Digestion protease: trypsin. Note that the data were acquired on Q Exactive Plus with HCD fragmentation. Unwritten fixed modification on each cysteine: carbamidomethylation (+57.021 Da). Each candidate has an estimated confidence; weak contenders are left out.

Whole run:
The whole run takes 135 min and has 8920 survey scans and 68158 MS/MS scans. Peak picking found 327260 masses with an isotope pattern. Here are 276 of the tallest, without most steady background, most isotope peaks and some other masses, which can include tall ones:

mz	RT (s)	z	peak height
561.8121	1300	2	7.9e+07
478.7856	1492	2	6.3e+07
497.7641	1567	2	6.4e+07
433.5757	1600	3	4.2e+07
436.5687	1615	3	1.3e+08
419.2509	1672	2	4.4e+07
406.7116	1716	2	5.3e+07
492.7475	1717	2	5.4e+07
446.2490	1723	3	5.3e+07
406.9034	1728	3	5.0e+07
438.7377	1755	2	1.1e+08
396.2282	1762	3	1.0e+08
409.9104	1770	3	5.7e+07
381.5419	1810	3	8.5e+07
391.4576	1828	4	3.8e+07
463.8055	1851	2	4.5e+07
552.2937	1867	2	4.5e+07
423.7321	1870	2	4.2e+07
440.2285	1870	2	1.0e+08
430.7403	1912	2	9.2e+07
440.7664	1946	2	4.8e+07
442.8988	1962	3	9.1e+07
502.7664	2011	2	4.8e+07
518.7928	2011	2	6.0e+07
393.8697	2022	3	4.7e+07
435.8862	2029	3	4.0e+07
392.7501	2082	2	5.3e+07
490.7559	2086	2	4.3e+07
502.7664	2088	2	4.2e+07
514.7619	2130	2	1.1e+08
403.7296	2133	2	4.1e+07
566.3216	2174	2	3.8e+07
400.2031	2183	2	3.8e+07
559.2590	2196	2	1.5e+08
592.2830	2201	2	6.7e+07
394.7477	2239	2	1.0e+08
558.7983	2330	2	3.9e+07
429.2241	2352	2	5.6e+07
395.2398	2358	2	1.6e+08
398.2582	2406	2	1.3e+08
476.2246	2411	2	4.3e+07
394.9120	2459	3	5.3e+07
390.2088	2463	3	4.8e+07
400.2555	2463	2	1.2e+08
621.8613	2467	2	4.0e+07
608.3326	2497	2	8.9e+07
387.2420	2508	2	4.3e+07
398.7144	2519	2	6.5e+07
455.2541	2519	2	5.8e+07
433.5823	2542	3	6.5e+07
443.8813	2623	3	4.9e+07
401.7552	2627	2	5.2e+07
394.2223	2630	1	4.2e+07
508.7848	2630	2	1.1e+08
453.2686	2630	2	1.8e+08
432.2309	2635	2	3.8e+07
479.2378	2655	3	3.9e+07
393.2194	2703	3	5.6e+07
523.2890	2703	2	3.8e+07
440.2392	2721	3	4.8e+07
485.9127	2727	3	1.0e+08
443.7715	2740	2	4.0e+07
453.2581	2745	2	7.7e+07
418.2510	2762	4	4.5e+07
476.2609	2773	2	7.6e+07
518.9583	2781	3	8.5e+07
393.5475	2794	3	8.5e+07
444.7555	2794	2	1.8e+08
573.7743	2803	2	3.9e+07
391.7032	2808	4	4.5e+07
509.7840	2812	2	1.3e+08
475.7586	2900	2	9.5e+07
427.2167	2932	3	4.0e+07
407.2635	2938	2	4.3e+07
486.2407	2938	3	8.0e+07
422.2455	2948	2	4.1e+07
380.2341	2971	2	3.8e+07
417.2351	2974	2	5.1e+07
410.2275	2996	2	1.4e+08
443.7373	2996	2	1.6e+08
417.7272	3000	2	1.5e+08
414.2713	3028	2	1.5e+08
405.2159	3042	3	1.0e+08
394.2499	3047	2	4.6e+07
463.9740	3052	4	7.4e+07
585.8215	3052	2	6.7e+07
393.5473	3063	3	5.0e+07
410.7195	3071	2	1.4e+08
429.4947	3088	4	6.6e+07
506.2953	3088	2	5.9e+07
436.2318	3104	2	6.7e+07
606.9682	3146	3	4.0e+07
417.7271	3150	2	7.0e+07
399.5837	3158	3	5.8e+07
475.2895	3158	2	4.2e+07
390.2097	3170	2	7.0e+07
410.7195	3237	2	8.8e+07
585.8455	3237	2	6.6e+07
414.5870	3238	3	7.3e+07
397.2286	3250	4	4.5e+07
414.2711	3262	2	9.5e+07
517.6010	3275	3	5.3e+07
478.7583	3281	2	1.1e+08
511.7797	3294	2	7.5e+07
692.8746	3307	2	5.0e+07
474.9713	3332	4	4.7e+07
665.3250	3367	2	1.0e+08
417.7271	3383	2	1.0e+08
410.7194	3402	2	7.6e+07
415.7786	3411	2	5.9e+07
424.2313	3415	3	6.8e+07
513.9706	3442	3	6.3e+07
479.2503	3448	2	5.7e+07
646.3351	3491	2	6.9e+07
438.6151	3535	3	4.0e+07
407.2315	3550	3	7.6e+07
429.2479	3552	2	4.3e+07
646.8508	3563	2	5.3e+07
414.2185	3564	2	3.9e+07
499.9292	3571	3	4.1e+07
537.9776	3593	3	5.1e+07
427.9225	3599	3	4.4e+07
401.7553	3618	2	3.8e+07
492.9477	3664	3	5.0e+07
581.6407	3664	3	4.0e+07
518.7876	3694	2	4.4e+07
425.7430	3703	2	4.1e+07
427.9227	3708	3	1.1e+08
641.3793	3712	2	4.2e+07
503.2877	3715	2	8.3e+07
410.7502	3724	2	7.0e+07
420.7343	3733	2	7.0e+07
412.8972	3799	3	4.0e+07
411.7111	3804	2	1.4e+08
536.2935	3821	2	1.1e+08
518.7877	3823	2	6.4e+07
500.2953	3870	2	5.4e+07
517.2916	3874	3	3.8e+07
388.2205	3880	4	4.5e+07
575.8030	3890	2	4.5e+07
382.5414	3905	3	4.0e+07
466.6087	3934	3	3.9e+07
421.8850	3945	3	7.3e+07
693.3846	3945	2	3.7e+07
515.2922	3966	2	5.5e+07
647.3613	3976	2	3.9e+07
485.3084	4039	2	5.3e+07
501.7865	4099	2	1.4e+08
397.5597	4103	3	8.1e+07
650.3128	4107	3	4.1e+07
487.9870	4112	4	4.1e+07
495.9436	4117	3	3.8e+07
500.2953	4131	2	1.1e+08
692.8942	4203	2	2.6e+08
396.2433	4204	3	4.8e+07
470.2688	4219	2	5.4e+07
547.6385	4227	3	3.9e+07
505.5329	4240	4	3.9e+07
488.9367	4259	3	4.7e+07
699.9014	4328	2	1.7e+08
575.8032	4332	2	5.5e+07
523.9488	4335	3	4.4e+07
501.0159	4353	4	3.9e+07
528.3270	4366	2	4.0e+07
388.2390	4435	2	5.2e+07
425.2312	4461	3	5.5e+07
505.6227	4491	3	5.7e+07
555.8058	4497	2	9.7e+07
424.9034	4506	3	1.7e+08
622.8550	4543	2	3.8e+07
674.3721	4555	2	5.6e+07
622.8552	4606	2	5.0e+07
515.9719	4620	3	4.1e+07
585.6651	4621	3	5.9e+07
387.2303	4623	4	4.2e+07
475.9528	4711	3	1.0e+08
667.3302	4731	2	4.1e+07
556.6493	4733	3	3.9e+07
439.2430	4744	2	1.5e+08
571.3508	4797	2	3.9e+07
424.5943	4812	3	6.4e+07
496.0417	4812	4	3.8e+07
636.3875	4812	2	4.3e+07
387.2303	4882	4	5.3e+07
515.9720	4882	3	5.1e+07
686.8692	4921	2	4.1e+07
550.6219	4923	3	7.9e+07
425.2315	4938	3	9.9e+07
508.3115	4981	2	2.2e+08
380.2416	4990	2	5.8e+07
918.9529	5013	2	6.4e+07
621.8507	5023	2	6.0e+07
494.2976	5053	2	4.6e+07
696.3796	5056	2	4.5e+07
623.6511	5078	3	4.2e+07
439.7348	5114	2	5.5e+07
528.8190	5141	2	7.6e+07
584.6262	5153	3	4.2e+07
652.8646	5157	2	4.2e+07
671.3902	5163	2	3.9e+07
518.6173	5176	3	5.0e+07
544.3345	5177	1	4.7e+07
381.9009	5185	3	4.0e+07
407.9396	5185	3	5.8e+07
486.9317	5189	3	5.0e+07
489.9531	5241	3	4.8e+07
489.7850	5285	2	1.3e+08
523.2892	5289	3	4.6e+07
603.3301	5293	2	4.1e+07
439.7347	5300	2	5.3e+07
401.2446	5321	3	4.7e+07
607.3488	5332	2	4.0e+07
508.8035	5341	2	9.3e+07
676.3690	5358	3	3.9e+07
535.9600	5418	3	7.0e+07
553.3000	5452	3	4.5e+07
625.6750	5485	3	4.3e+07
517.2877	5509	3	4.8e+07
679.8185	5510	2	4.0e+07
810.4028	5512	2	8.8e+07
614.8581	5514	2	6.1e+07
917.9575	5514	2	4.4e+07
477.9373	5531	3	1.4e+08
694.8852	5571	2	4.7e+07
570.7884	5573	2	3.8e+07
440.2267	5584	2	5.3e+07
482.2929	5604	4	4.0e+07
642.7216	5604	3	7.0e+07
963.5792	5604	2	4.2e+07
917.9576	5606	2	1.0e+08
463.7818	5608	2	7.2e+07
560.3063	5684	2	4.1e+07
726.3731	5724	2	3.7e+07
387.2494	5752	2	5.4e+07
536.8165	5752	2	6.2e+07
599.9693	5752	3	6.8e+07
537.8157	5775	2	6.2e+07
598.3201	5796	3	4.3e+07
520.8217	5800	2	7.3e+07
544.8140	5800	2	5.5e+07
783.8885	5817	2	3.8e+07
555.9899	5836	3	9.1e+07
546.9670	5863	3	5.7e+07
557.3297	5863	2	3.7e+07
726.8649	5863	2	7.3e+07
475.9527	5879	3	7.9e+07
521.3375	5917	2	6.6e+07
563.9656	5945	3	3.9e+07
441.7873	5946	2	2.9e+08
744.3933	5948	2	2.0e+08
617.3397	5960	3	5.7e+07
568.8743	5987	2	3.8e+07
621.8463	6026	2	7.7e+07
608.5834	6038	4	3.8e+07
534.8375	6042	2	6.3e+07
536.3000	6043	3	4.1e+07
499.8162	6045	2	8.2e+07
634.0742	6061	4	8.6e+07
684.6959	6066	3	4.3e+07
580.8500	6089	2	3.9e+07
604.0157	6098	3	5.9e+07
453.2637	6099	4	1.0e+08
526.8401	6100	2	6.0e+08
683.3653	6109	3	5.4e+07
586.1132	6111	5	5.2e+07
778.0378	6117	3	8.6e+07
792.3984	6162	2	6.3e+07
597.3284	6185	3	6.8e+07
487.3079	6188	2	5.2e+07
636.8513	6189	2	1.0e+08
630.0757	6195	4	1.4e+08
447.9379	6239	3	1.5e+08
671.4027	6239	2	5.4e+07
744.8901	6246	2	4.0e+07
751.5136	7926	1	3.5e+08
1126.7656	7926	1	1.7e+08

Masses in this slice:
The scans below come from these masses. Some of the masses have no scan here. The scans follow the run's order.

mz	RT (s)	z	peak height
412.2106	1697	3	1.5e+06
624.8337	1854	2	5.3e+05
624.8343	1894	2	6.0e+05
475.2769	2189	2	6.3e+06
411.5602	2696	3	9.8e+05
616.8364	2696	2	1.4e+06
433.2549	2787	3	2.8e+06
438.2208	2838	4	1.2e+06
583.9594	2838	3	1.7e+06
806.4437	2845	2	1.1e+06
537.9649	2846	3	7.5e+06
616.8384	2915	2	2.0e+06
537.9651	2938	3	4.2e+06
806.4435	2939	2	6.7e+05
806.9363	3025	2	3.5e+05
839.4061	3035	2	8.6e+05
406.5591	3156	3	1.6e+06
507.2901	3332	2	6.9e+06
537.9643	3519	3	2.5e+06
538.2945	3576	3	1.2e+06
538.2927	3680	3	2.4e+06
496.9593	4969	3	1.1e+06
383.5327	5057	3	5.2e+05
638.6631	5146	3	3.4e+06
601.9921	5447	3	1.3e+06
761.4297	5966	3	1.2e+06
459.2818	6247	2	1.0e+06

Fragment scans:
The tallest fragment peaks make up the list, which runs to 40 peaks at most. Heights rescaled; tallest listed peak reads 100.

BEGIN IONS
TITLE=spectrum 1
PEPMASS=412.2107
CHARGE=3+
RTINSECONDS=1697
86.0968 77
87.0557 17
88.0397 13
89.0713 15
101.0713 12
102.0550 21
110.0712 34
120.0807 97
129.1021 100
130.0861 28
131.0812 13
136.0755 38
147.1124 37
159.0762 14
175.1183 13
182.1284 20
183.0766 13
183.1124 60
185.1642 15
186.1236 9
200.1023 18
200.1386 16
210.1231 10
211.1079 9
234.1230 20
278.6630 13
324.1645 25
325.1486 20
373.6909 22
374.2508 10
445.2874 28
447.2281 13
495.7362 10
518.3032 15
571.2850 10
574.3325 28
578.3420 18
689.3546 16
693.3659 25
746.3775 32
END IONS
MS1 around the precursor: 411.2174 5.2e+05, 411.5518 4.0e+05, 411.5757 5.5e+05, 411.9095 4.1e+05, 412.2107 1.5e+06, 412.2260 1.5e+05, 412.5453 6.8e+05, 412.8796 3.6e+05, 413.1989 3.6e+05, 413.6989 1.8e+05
Marked peaks:
ion	m/z
y1-H2O	129.1021
immonium F	120.0807
y1	147.1124
y7	746.3775
y5	574.3325
y4	445.2874
y1-NH3	130.0861
b3-H2O	324.1645
y7 2+	373.6909
immonium E	102.0550
b3-NH3	325.1486
immonium N	87.0557
a2	200.1386
y6	689.3546
y8 2+	447.2281
immonium D	88.0397
y5-H2O 2+	278.6630
a1	101.0713
y9-NH3 2+	495.7362
b2-H2O	210.1231
y3	374.2508
b2-NH3	211.1079
What it could be:
* QVNFGDEARAK (0.99)

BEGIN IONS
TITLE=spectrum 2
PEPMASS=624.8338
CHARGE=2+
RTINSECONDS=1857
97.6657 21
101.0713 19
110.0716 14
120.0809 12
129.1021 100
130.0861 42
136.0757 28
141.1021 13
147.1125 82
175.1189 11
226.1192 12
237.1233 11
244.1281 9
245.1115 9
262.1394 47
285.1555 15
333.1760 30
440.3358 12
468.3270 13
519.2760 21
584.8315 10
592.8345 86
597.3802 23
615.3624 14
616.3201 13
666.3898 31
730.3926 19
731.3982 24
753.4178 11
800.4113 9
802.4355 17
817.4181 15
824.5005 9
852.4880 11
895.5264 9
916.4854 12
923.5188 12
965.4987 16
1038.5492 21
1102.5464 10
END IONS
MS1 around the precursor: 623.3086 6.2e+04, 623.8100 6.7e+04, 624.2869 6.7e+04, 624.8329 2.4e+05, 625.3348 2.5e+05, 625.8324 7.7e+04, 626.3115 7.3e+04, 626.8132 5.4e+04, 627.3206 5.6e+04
Marked peaks:
ion	m/z
y1-H2O	129.1021
p-CH4SO 2+	592.8345
y1	147.1125
y2	262.1394
y1-NH3	130.0861
b6-CH4SO	666.3898
y3	333.1760
b10-CH4SO	1038.5492
y5	519.2760
b6	730.3926
b7	817.4181
b5	615.3624
b4	468.3270
p-NH3 2+	616.3201
b8	916.4854
a4	440.3358
b8-CH4SO	852.4880
b7-CH4SO	753.4178
b10	1102.5464
y2-NH3	245.1115
y2-H2O	244.1281
What it could be:
* RVLVM(+15.99)DSVADK (0.99)

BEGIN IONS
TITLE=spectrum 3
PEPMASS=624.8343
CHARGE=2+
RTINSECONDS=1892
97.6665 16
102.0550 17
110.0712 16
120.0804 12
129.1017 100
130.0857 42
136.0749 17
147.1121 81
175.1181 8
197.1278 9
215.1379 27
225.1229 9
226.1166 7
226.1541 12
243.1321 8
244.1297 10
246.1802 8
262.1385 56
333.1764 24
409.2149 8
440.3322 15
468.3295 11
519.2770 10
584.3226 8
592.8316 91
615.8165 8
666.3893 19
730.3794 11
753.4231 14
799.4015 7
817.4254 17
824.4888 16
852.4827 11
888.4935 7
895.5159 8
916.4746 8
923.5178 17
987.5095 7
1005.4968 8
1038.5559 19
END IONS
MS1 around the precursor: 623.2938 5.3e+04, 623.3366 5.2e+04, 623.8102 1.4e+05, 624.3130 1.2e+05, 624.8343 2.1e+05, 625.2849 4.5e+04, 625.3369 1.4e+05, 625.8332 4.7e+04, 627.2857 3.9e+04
The same precursor as scan 2. Shared peaks include scan 2's b4, b6, b7, b8, y1, y2, y3 and y5.
Marked peaks:
ion	m/z
y1-H2O	129.1017
p-CH4SO 2+	592.8316
y1	147.1121
y2	262.1385
y1-NH3	130.0857
y3	333.1764
b6-CH4SO	666.3893
b10-CH4SO	1038.5559
b7	817.4254
a4	440.3322
b7-CH4SO	753.4231
b4	468.3295
b6	730.3794
y5	519.2770
y2-H2O	244.1297
b8	916.4746
b7 2+	409.2149
b7-H2O	799.4015
b9	987.5095
a8	888.4935
What it could be:
* RVLVM(+15.99)DSVADK (0.99)

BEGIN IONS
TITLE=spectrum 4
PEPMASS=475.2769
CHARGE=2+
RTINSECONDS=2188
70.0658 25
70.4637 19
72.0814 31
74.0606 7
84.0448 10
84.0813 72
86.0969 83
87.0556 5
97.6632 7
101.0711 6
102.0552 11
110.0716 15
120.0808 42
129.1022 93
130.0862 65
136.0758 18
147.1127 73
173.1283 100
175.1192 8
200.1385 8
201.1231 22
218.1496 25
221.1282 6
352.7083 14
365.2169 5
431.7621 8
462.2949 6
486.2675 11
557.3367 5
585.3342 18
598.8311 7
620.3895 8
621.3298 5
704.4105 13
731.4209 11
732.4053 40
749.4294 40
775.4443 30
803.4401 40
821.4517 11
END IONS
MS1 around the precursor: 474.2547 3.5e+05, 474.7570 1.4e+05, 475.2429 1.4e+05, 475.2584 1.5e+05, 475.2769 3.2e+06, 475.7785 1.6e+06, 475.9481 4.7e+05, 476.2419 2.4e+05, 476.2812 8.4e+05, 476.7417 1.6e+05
Marked peaks:
ion	m/z
a2	173.1283
y1-H2O	129.1022
immonium L/I	86.0969
y1	147.1127
immonium K-NH3	84.0813
y1-NH3	130.0862
immonium F	120.0808
y6	749.4294
b7	803.4401
b6	732.4053
immonium V	72.0814
a7	775.4443
y2	218.1496
b2	201.1231
b5	585.3342
a6	704.4105
b4	486.2675
y6-H2O	731.4209
immonium E	102.0552
immonium E-H2O	84.0448
y2-H2O	200.1385
y7 2+	431.7621
y5	620.3895
a5	557.3367
y3	365.2169
What it could be:
* SIERVFAK (0.99)

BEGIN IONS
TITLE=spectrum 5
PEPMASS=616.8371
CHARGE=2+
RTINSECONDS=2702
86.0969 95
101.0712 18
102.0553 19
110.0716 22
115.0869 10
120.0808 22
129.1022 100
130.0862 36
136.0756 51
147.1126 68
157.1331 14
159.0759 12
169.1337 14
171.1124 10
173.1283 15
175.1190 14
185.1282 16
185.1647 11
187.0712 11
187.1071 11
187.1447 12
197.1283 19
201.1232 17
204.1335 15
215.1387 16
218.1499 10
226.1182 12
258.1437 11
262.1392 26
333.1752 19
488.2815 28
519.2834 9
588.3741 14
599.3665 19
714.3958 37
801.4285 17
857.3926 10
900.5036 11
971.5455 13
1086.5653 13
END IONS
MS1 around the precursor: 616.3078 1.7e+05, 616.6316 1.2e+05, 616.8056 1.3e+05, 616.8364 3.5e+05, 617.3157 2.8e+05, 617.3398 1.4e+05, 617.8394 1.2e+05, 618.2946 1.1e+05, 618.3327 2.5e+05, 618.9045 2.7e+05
Against scan 2, the neutral mass is about 15.99 Da lighter. Shared peaks include scan 2's y1, y2, y3 and y5. Moved by the same mass: scan 2's b5 to 599.3665, b6 to 714.3958, b7 to 801.4285, b8 to 900.5036, b10 to 1086.5653.
Marked peaks:
ion	m/z
y1-H2O	129.1022
immonium L/I	86.0969
y1	147.1126
b6	714.3958
y1-NH3	130.0862
y2	262.1392
y3	333.1752
b5	599.3665
b7	801.4285
b9	971.5455
b10	1086.5653
int AD-CO	159.0759
b8	900.5036
int SV	187.1071
int SVA	258.1437
int AD	187.0712
int VA	171.1124
y5	519.2834
What it could be:
* RVLVMDSVADK (0.99)

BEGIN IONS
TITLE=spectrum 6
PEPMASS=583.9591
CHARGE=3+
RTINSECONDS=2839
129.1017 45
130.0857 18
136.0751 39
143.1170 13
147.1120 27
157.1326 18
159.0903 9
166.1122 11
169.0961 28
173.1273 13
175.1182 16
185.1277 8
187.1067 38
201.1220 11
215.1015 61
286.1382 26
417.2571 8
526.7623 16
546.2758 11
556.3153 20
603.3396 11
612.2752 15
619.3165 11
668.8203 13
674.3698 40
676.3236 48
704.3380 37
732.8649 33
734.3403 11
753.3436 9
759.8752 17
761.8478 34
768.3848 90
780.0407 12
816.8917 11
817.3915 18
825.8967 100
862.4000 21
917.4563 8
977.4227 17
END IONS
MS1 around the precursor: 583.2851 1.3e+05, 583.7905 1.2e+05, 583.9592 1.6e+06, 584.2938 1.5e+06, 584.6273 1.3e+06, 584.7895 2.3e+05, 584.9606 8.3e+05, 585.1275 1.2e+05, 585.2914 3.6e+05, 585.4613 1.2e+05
Marked peaks:
ion	m/z
y13 2+	825.8967
y12 2+	768.3848
b2	215.1015
y10 2+	676.3236
y1-H2O	129.1017
y5	674.3698
immonium Y	136.0751
a2	187.1067
y11 2+	732.8649
y1	147.1120
b3	286.1382
y13-NH3 2+	817.3915
int AL-CO	157.1326
y1-NH3	130.0857
y12-NH3 2+	759.8752
y4	603.3396
y13-H2O 2+	816.8917
immonium W	159.0903
y7	917.4563
y3	417.2571
int AL	185.1277
What it could be:
* VDALYRDQDAWNRK (0.99)

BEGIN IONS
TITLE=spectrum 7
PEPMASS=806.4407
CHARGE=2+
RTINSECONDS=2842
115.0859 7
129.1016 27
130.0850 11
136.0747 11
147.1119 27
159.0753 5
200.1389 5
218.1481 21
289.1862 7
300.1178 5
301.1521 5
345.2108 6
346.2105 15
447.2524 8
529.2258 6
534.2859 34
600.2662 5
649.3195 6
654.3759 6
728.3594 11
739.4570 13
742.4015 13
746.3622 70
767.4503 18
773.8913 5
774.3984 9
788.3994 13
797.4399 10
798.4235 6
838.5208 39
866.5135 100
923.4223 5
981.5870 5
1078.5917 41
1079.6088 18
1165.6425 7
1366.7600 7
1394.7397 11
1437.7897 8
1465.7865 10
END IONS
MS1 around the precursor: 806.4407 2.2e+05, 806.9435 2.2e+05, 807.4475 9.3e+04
Marked peaks:
ion	m/z
b9	866.5135
y8	746.3622
b11	1078.5917
a9	838.5208
y6	534.2859
y1	147.1119
y1-H2O	129.1016
y2	218.1481
b8	767.4503
y4	346.2105
a8	739.4570
b15	1394.7397
y1-NH3	130.0850
y8-H2O	728.3594
b16	1465.7865
p-H2O 2+	797.4399
y5	447.2524
y3	289.1862
b12	1165.6425
int PN(+0.98)STGA	529.2258
b7	654.3759
y7	649.3195
y2-H2O	200.1389
int PN(+0.98)S	300.1178
int TG	159.0753
int TGAA	301.1521
What it could be:
* ARAAAVNIVPN(+0.98)STGAAK (0.99)

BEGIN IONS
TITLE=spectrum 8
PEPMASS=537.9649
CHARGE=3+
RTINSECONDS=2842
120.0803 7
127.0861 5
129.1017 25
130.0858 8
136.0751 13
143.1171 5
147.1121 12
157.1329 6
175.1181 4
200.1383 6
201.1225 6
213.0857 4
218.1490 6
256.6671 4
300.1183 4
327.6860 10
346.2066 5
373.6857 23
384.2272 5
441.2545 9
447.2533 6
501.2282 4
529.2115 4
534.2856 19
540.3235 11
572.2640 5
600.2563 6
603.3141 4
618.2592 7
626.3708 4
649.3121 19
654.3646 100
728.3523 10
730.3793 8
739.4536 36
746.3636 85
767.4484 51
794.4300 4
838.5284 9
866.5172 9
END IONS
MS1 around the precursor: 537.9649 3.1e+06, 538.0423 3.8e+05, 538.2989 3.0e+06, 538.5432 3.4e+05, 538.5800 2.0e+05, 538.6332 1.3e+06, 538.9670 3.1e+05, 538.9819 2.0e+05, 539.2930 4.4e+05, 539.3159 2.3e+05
The same neutral mass as scan 7, in a different charge state and at about the same time. The peaks in common include scan 7's b9, y1, y2, y4, y5, y6, y7 and y8.
Marked peaks:
ion	m/z
b7	654.3646
y8	746.3636
b8	767.4484
a8	739.4536
y1-H2O	129.1017
y8 2+	373.6857
y7	649.3121
y6	534.2856
y1	147.1121
b6	540.3235
y8-H2O	728.3523
b7 2+	327.6860
b9	866.5172
b5	441.2545
y1-NH3	130.0858
y2	218.1490
y5	447.2533
y2-NH3	201.1225
y2-H2O	200.1383
y4	346.2066
b8 2+	384.2272
int PN(+0.98)	213.0857
a7	626.3708
int PN(+0.98)S	300.1183
What it could be:
* ARAAAVNIVPN(+0.98)STGAAK (0.99)

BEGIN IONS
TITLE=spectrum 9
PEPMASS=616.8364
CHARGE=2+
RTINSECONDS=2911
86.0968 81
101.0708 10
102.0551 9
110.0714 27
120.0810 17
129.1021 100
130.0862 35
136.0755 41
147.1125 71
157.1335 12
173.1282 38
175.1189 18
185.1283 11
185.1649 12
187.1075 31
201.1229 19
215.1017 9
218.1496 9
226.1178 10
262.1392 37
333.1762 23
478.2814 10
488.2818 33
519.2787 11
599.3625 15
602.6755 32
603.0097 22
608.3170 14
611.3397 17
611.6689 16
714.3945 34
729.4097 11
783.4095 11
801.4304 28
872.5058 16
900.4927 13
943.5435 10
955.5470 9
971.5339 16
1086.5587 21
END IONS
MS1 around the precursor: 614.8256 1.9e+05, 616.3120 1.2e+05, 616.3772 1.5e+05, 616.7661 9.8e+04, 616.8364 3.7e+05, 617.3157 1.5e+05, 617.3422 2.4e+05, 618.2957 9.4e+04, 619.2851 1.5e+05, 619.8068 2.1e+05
Same precursor as scan 5, but 3 min later. The peaks in common include scan 5's b7, b8, b9, b10, y1, y2, y3 and y5.
Marked peaks:
ion	m/z
y1-H2O	129.1021
immonium L/I	86.0968
y1	147.1125
y2	262.1392
y1-NH3	130.0862
b6	714.3945
int SV	187.1075
b7	801.4304
y3	333.1762
b10	1086.5587
b9	971.5339
a8	872.5058
b5	599.3625
p-NH3 2+	608.3170
b8	900.4927
b7-H2O	783.4095
y5	519.2787
a9	943.5435
What it could be:
* RVLVMDSVADK (0.99)

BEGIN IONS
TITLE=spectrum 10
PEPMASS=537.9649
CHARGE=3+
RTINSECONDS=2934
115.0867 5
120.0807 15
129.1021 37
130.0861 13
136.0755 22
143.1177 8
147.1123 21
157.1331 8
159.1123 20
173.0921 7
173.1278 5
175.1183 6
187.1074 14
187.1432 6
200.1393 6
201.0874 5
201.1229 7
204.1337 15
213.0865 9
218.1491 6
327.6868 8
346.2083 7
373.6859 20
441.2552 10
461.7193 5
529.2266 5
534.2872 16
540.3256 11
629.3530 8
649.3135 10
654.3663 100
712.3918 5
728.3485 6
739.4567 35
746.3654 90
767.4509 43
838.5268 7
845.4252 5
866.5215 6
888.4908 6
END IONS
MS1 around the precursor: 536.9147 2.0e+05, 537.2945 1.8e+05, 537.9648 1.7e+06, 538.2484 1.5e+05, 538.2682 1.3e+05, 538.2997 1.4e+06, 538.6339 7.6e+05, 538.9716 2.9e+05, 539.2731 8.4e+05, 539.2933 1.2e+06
Same precursor as scan 8, but 2 min later. Recurring here: that scan's b9, y1, y2, y4, y6, y7, y8 and y8 2+.
Marked peaks:
ion	m/z
b7	654.3663
y8	746.3654
b8	767.4509
y1-H2O	129.1021
a8	739.4567
y1	147.1123
y8 2+	373.6859
y6	534.2872
y1-NH3	130.0861
b6	540.3256
y7	649.3135
b5	441.2552
int PN(+0.98)	213.0865
b7 2+	327.6868
y2-NH3	201.1229
y4	346.2083
a9	838.5268
y8-H2O	728.3485
y2	218.1491
y2-H2O	200.1393
b9	866.5215
int PN(+0.98)STGA	529.2266
What it could be:
* ARAAAVNIVPN(+0.98)STGAAK (0.99)

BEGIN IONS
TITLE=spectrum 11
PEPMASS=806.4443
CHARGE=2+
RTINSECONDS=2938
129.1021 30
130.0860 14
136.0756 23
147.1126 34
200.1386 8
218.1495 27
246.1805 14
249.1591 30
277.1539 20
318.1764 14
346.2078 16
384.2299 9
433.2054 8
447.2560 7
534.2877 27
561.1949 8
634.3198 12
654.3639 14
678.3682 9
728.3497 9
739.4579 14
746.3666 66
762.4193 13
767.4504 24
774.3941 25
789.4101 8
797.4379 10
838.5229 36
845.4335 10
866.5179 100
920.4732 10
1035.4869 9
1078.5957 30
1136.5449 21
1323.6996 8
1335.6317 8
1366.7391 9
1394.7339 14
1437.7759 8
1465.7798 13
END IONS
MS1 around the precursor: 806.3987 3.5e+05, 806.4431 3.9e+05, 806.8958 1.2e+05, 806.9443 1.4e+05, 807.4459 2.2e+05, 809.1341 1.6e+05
Same neutral mass as scan 8, at another charge, but 2 min later. The peaks in common include that scan's b8 2+, b9, y1, y2, y4, y5, y6 and y8.
Marked peaks:
ion	m/z
b9	866.5179
y8	746.3666
a9	838.5229
y1	147.1126
y1-H2O	129.1021
b11	1078.5957
y6	534.2877
y2	218.1495
b8	767.4504
y4	346.2078
b7	654.3639
b15	1394.7339
y1-NH3	130.0860
a8	739.4579
b16	1465.7798
p-H2O 2+	797.4379
y9	845.4335
y15-H2O	1366.7391
y8-H2O	728.3497
b8 2+	384.2299
y2-H2O	200.1386
a16	1437.7759
b14	1323.6996
y5	447.2560
What it could be:
* ARAAAVNIVPN(+0.98)STGAAK (0.99)

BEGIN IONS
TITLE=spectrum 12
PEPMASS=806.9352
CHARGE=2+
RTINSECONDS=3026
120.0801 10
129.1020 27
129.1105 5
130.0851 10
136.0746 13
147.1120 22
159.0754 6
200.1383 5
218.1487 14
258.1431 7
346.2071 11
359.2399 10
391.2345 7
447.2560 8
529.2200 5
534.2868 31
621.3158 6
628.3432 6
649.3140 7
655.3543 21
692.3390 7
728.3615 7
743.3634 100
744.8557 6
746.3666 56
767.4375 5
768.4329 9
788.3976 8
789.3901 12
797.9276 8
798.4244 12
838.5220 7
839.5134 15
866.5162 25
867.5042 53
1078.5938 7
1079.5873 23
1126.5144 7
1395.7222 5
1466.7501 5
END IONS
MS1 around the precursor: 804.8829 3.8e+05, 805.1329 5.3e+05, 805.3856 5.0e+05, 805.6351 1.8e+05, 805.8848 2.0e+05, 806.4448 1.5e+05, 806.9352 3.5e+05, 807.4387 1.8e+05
Compared with scan 11, this peptide measures about 0.98 Da heavier. Recurring here: that scan's y1, y2, y4, y5, y6 and y8. Moved by the same mass: that scan's b7 to 655.3543, b8 to 768.4329, b9 to 867.5042, b11 to 1079.5873, b15 to 1395.7222.
Marked peaks:
ion	m/z
y8	746.3666
b9	867.5042
y6	534.2868
y1-H2O	129.1020
b11	1079.5873
y1	147.1120
b7	655.3543
a9	839.5134
y2	218.1487
p-NH3 2+	798.4244
y4	346.2071
y1-NH3	130.0851
b8	768.4329
p-H2O 2+	797.9276
y5	447.2560
y8-H2O	728.3615
y7	649.3140
int TG	159.0754
y2-H2O	200.1383
b15	1395.7222
b16	1466.7501
What it could be:
* ARAAAVN(+0.98)IVPN(+0.98)STGAAK (0.90)

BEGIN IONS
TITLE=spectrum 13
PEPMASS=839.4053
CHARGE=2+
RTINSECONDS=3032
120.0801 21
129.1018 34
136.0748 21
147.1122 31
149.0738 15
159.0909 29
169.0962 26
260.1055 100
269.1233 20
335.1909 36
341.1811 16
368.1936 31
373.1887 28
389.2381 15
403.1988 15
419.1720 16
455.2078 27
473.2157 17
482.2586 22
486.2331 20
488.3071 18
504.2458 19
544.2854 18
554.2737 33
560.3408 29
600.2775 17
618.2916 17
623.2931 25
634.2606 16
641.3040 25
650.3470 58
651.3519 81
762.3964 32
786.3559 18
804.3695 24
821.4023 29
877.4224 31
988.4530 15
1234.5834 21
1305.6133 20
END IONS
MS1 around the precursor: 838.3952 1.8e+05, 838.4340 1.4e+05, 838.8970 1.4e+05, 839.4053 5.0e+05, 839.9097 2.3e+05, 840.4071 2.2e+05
Marked peaks:
ion	m/z
b2	260.1055
y1-H2O	129.1018
y7	762.3964
y1	147.1122
y8	877.4224
y5	560.3408
b3	373.1887
y11	1234.5834
y12	1305.6133
y9-NH3	988.4530
What it could be:
* MQIATQQN(+0.98)SN(+0.98)TAQLK (0.70)
* MQIATQQN(+0.98)SNTAQ(+0.98)LK (0.30)

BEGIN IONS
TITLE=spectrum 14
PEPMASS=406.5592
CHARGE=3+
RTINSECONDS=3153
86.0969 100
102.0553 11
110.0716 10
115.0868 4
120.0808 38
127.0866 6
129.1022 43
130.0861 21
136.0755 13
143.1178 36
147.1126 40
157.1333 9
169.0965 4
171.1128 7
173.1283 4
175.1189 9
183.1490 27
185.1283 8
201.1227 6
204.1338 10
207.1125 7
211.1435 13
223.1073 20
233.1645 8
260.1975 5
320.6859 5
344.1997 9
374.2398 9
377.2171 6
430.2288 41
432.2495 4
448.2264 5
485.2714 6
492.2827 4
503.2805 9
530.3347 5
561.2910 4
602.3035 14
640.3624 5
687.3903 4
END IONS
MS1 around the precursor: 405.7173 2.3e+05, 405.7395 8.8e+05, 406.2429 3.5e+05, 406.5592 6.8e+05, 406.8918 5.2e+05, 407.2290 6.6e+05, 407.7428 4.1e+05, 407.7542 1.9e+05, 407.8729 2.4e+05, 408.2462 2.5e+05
Marked peaks:
ion	m/z
immonium L/I	86.0969
y1-H2O	129.1022
y1	147.1126
immonium F	120.0808
int GL-CO	143.1178
y1-NH3	130.0861
b6	602.3035
immonium E	102.0553
y4	374.2398
y5	503.2805
a2	207.1125
int GL	171.1128
y5-H2O	485.2714
y2	260.1975
b4	448.2264
y10 2+	492.2827
What it could be:
* SFRGPGLEGGLK (0.99)

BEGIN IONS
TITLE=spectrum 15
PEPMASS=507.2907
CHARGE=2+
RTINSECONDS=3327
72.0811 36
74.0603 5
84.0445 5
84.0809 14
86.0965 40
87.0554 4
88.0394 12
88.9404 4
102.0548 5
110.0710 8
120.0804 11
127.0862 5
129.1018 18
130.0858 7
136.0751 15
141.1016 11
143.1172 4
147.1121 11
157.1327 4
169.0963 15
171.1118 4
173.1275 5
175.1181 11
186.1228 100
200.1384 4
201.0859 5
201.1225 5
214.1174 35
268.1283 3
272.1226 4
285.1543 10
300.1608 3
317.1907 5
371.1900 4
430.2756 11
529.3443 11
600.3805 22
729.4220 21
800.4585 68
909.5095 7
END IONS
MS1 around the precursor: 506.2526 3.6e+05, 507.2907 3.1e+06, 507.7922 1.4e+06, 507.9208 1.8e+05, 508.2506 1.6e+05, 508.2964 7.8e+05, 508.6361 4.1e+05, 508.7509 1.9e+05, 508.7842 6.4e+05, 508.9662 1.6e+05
Marked peaks:
ion	m/z
a2	186.1228
y8	800.4585
immonium L/I	86.0965
immonium V	72.0811
b2	214.1174
y6	600.3805
y7	729.4220
y5	529.3443
y1	175.1181
y4	430.2756
b3	285.1543
immonium E	102.0548
y3	317.1907
immonium E-H2O	84.0445
int AE	201.0859
int VA-CO	143.1172
int AEA	272.1226
int VAEA	371.1900
int VA	171.1118
a1	87.0554
b3-NH3	268.1283
What it could be:
* NVAEAVIAAR (0.99)

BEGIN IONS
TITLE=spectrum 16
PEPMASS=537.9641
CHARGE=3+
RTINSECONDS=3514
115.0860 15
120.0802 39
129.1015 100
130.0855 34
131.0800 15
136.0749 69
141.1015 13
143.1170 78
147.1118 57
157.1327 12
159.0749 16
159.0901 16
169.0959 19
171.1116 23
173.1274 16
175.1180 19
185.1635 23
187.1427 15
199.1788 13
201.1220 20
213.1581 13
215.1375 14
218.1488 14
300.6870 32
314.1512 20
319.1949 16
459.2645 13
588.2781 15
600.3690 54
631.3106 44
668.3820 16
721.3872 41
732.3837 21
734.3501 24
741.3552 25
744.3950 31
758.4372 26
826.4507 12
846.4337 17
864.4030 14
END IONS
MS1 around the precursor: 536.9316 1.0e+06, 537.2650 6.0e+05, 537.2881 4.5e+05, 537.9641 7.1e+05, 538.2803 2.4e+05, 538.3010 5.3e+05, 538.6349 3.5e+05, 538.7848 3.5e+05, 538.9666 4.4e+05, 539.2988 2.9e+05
Marked peaks:
ion	m/z
y1-H2O	129.1015
a2	143.1170
y1	147.1118
y6	600.3690
y15 2+	721.3872
y1-NH3	130.0855
y6 2+	300.6870
y8	758.4372
b8	741.3552
b2	171.1116
y2-NH3	201.1220
y3	319.1949
y2	218.1488
What it could be:
* GIN(+0.98)RQGGGLSAPALTAK (0.50)
* GINRQ(+0.98)GGGLSAPALTAK (0.40)

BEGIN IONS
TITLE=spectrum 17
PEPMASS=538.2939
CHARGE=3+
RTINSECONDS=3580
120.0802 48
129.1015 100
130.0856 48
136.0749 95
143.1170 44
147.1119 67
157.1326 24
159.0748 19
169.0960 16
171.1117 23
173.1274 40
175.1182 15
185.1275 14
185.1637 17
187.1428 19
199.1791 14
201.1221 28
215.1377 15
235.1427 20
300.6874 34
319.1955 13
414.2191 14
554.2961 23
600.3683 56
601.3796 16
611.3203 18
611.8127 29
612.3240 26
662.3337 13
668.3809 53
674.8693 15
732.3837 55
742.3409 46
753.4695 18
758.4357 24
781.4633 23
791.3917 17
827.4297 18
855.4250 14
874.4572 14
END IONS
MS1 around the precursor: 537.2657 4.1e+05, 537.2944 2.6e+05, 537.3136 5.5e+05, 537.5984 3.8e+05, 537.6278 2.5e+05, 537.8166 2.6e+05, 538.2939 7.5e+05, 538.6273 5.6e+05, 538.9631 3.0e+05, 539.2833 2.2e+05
Marked peaks:
ion	m/z
y1-H2O	129.1015
y1	147.1119
y6	600.3683
y1-NH3	130.0856
b8	742.3409
a2	143.1170
y6 2+	300.6874
y2-NH3	201.1221
y8	758.4357
b2	171.1117
a9	827.4297
b9	855.4250
y3	319.1955
What it could be:
* GIN(+0.98)RQ(+0.98)GGGLSAPALTAK (0.80)

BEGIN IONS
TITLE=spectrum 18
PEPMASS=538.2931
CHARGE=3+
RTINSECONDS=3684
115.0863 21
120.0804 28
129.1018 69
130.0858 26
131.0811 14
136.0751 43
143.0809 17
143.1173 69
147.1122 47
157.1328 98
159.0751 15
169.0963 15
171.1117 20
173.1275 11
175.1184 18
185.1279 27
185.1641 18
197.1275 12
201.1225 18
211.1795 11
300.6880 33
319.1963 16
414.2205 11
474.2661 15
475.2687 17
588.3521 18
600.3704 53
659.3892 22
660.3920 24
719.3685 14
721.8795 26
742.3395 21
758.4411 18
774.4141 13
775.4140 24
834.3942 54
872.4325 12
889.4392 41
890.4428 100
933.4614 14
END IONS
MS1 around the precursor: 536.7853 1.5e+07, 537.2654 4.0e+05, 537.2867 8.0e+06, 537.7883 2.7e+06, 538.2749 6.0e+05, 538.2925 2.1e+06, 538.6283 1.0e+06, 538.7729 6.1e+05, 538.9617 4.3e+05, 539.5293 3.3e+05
Marked peaks:
ion	m/z
a2	143.1173
y1-H2O	129.1018
y6	600.3704
y1	147.1122
y6 2+	300.6880
y15 2+	721.8795
y1-NH3	130.0858
b8	742.3395
b2	171.1117
y2-NH3	201.1225
y8	758.4411
y3	319.1963
What it could be:
* GIN(+0.98)RQ(+0.98)GGGLSAPALTAK (0.80)

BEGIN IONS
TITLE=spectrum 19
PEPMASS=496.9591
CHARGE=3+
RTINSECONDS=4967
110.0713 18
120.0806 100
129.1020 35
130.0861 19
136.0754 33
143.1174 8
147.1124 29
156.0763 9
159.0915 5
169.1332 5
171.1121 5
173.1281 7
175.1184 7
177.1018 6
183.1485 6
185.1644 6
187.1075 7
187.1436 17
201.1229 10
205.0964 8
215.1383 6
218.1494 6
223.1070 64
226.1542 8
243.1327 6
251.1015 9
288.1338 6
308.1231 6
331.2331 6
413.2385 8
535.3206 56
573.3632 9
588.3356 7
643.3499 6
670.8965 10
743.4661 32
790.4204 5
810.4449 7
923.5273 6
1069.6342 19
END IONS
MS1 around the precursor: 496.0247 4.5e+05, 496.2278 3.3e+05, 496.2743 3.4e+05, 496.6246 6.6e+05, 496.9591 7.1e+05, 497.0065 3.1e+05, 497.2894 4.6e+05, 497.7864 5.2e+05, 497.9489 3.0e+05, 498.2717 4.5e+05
Marked peaks:
ion	m/z
immonium F	120.0806
y10 2+	535.3206
y1-H2O	129.1020
y1	147.1124
y1-NH3	130.0861
y10	1069.6342
int TI-CO	187.1436
y13 2+	670.8965
int GL-CO	143.1174
b2	205.0964
a2	177.1018
b3-H2O	288.1338
int TI	215.1383
int GL	171.1121
What it could be:
* FGTIPIVRETGGLK via the M+1 peak (0.90)

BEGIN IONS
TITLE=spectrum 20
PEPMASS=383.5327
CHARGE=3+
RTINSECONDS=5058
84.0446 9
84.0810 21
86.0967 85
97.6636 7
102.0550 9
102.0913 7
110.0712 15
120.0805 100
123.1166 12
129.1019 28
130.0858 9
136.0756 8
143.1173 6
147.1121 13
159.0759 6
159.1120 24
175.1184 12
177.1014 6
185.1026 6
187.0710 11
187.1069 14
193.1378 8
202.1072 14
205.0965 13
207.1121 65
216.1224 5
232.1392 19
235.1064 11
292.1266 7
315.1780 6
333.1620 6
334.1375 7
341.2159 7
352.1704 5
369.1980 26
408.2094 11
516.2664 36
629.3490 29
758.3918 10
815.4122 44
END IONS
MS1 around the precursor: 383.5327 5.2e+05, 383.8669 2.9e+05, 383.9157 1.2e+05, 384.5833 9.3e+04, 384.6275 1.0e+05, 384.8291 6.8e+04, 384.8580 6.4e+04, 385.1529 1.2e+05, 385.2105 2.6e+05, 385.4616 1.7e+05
Marked peaks:
ion	m/z
immonium F	120.0805
immonium L/I	86.0967
int SF-CO	207.1121
y7	815.4122
y4	516.2664
y5	629.3490
y3	369.1980
a2	159.1120
y2	232.1392
immonium H	110.0712
b2	187.1069
int FG	205.0965
y1	175.1184
int SF	235.1064
y7 2+	408.2094
int GE	187.0710
y6	758.3918
immonium E	102.0550
immonium E-H2O	84.0446
int SFG	292.1266
int FGE	334.1375
int FG-CO	177.1014
y3 2+	185.1026
int GE-CO	159.0759
y5 2+	315.1780
y3-NH3	352.1704
What it could be:
* VSFGELFHGR (0.99)

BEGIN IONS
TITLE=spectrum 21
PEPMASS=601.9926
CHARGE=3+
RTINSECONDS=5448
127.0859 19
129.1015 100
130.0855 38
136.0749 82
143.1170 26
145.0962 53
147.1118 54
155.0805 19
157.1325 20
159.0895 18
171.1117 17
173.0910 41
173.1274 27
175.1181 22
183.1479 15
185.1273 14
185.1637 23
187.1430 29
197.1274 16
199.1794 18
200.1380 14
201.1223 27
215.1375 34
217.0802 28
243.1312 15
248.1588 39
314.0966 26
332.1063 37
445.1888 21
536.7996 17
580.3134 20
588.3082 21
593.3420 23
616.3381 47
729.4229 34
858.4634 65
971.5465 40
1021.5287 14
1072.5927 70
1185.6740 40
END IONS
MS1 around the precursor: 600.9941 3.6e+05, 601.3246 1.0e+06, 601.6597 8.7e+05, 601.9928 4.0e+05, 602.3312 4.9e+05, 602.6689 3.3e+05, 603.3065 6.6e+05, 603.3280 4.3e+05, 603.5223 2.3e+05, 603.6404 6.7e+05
Marked peaks: none made
What it could be: no peptide assigned

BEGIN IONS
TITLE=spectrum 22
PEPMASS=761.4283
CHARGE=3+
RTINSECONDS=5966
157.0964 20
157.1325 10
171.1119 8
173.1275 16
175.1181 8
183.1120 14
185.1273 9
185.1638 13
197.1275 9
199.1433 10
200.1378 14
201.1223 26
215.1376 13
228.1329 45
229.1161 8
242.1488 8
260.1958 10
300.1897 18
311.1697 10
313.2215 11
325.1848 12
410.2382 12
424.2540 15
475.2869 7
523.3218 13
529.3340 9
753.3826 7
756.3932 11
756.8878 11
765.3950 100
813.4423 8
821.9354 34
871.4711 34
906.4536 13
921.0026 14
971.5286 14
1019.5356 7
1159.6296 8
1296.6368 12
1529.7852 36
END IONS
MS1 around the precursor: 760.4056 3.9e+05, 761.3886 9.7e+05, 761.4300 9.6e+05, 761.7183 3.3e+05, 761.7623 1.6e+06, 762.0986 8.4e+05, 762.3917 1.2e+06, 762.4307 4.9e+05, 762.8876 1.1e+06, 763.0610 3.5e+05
Marked peaks:
ion	m/z
y14 2+	765.3950
b3	228.1329
y14	1529.7852
y16 2+	871.4711
y15 2+	821.9354
int TV	201.1223
b2	157.0964
int TVV	300.1897
int TV-CO	173.1275
b5-H2O	424.2540
y17 2+	921.0026
int TV-H2O	183.1120
a3	200.1378
y18 2+	971.5286
b6-H2O	523.3218
int LT	215.1376
y14-NH3 2+	756.8878
y14-H2O 2+	756.3932
int VV	199.1433
y2	260.1958
int AL-CO	157.1325
int AL	185.1273
int LT-H2O	197.1275
int QL	242.1488
y10	1159.6296
y4	475.2869
What it could be:
* VGALTVVLPSADEATRVQSQLK (0.90)

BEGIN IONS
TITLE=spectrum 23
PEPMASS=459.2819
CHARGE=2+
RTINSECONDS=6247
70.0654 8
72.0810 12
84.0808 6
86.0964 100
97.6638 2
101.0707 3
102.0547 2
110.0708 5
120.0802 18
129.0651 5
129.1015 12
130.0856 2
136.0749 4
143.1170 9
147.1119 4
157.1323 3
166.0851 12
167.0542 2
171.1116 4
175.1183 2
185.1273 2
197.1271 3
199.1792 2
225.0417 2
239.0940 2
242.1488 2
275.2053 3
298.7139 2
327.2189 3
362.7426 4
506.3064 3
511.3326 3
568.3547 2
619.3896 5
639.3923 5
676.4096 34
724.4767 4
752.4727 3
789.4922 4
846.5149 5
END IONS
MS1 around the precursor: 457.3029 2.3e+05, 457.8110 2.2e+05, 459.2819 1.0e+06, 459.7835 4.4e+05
Marked peaks:
ion	m/z
immonium L/I	86.0964
y6	676.4096
immonium F	120.0802
y1	166.0851
int GL-CO	143.1170
b2	129.0651
y5	619.3896
y8	846.5149
b7	639.3923
int GL	171.1116
a8	724.4767
y7	789.4922
a2	101.0707
y4	506.3064
int AL-CO	157.1323
b8	752.4727
b6	568.3547
b3	242.1488
int AL	185.1273
What it could be:
* AGLGLRALF (0.99)

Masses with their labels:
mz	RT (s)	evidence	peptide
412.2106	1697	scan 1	QVNFGDEARAK
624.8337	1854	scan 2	RVLVM(+15.99)DSVADK
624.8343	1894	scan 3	RVLVM(+15.99)DSVADK
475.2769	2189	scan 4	SIERVFAK
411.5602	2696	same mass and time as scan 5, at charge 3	RVLVMDSVADK
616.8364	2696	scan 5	RVLVMDSVADK
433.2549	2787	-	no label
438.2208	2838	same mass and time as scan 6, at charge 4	VDALYRDQDAWNRK
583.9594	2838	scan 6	VDALYRDQDAWNRK
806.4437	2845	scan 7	ARAAAVNIVPN(+0.98)STGAAK
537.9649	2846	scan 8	ARAAAVNIVPN(+0.98)STGAAK
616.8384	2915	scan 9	RVLVMDSVADK
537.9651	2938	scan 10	ARAAAVNIVPN(+0.98)STGAAK
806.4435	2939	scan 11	ARAAAVNIVPN(+0.98)STGAAK
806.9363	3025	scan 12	ARAAAVN(+0.98)IVPN(+0.98)STGAAK
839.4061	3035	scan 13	MQIATQQN(+0.98)SN(+0.98)TAQLK (site uncertain)
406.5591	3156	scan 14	SFRGPGLEGGLK
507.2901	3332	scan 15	NVAEAVIAAR
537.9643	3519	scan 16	GIN(+0.98)RQGGGLSAPALTAK (site uncertain)
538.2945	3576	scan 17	GIN(+0.98)RQ(+0.98)GGGLSAPALTAK (uncertain)
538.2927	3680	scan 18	GIN(+0.98)RQ(+0.98)GGGLSAPALTAK (uncertain)
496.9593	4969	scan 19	FGTIPIVRETGGLK via the M+1 peak
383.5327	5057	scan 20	VSFGELFHGR
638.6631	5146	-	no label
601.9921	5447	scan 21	no label
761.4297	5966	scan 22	VGALTVVLPSADEATRVQSQLK
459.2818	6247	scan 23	AGLGLRALF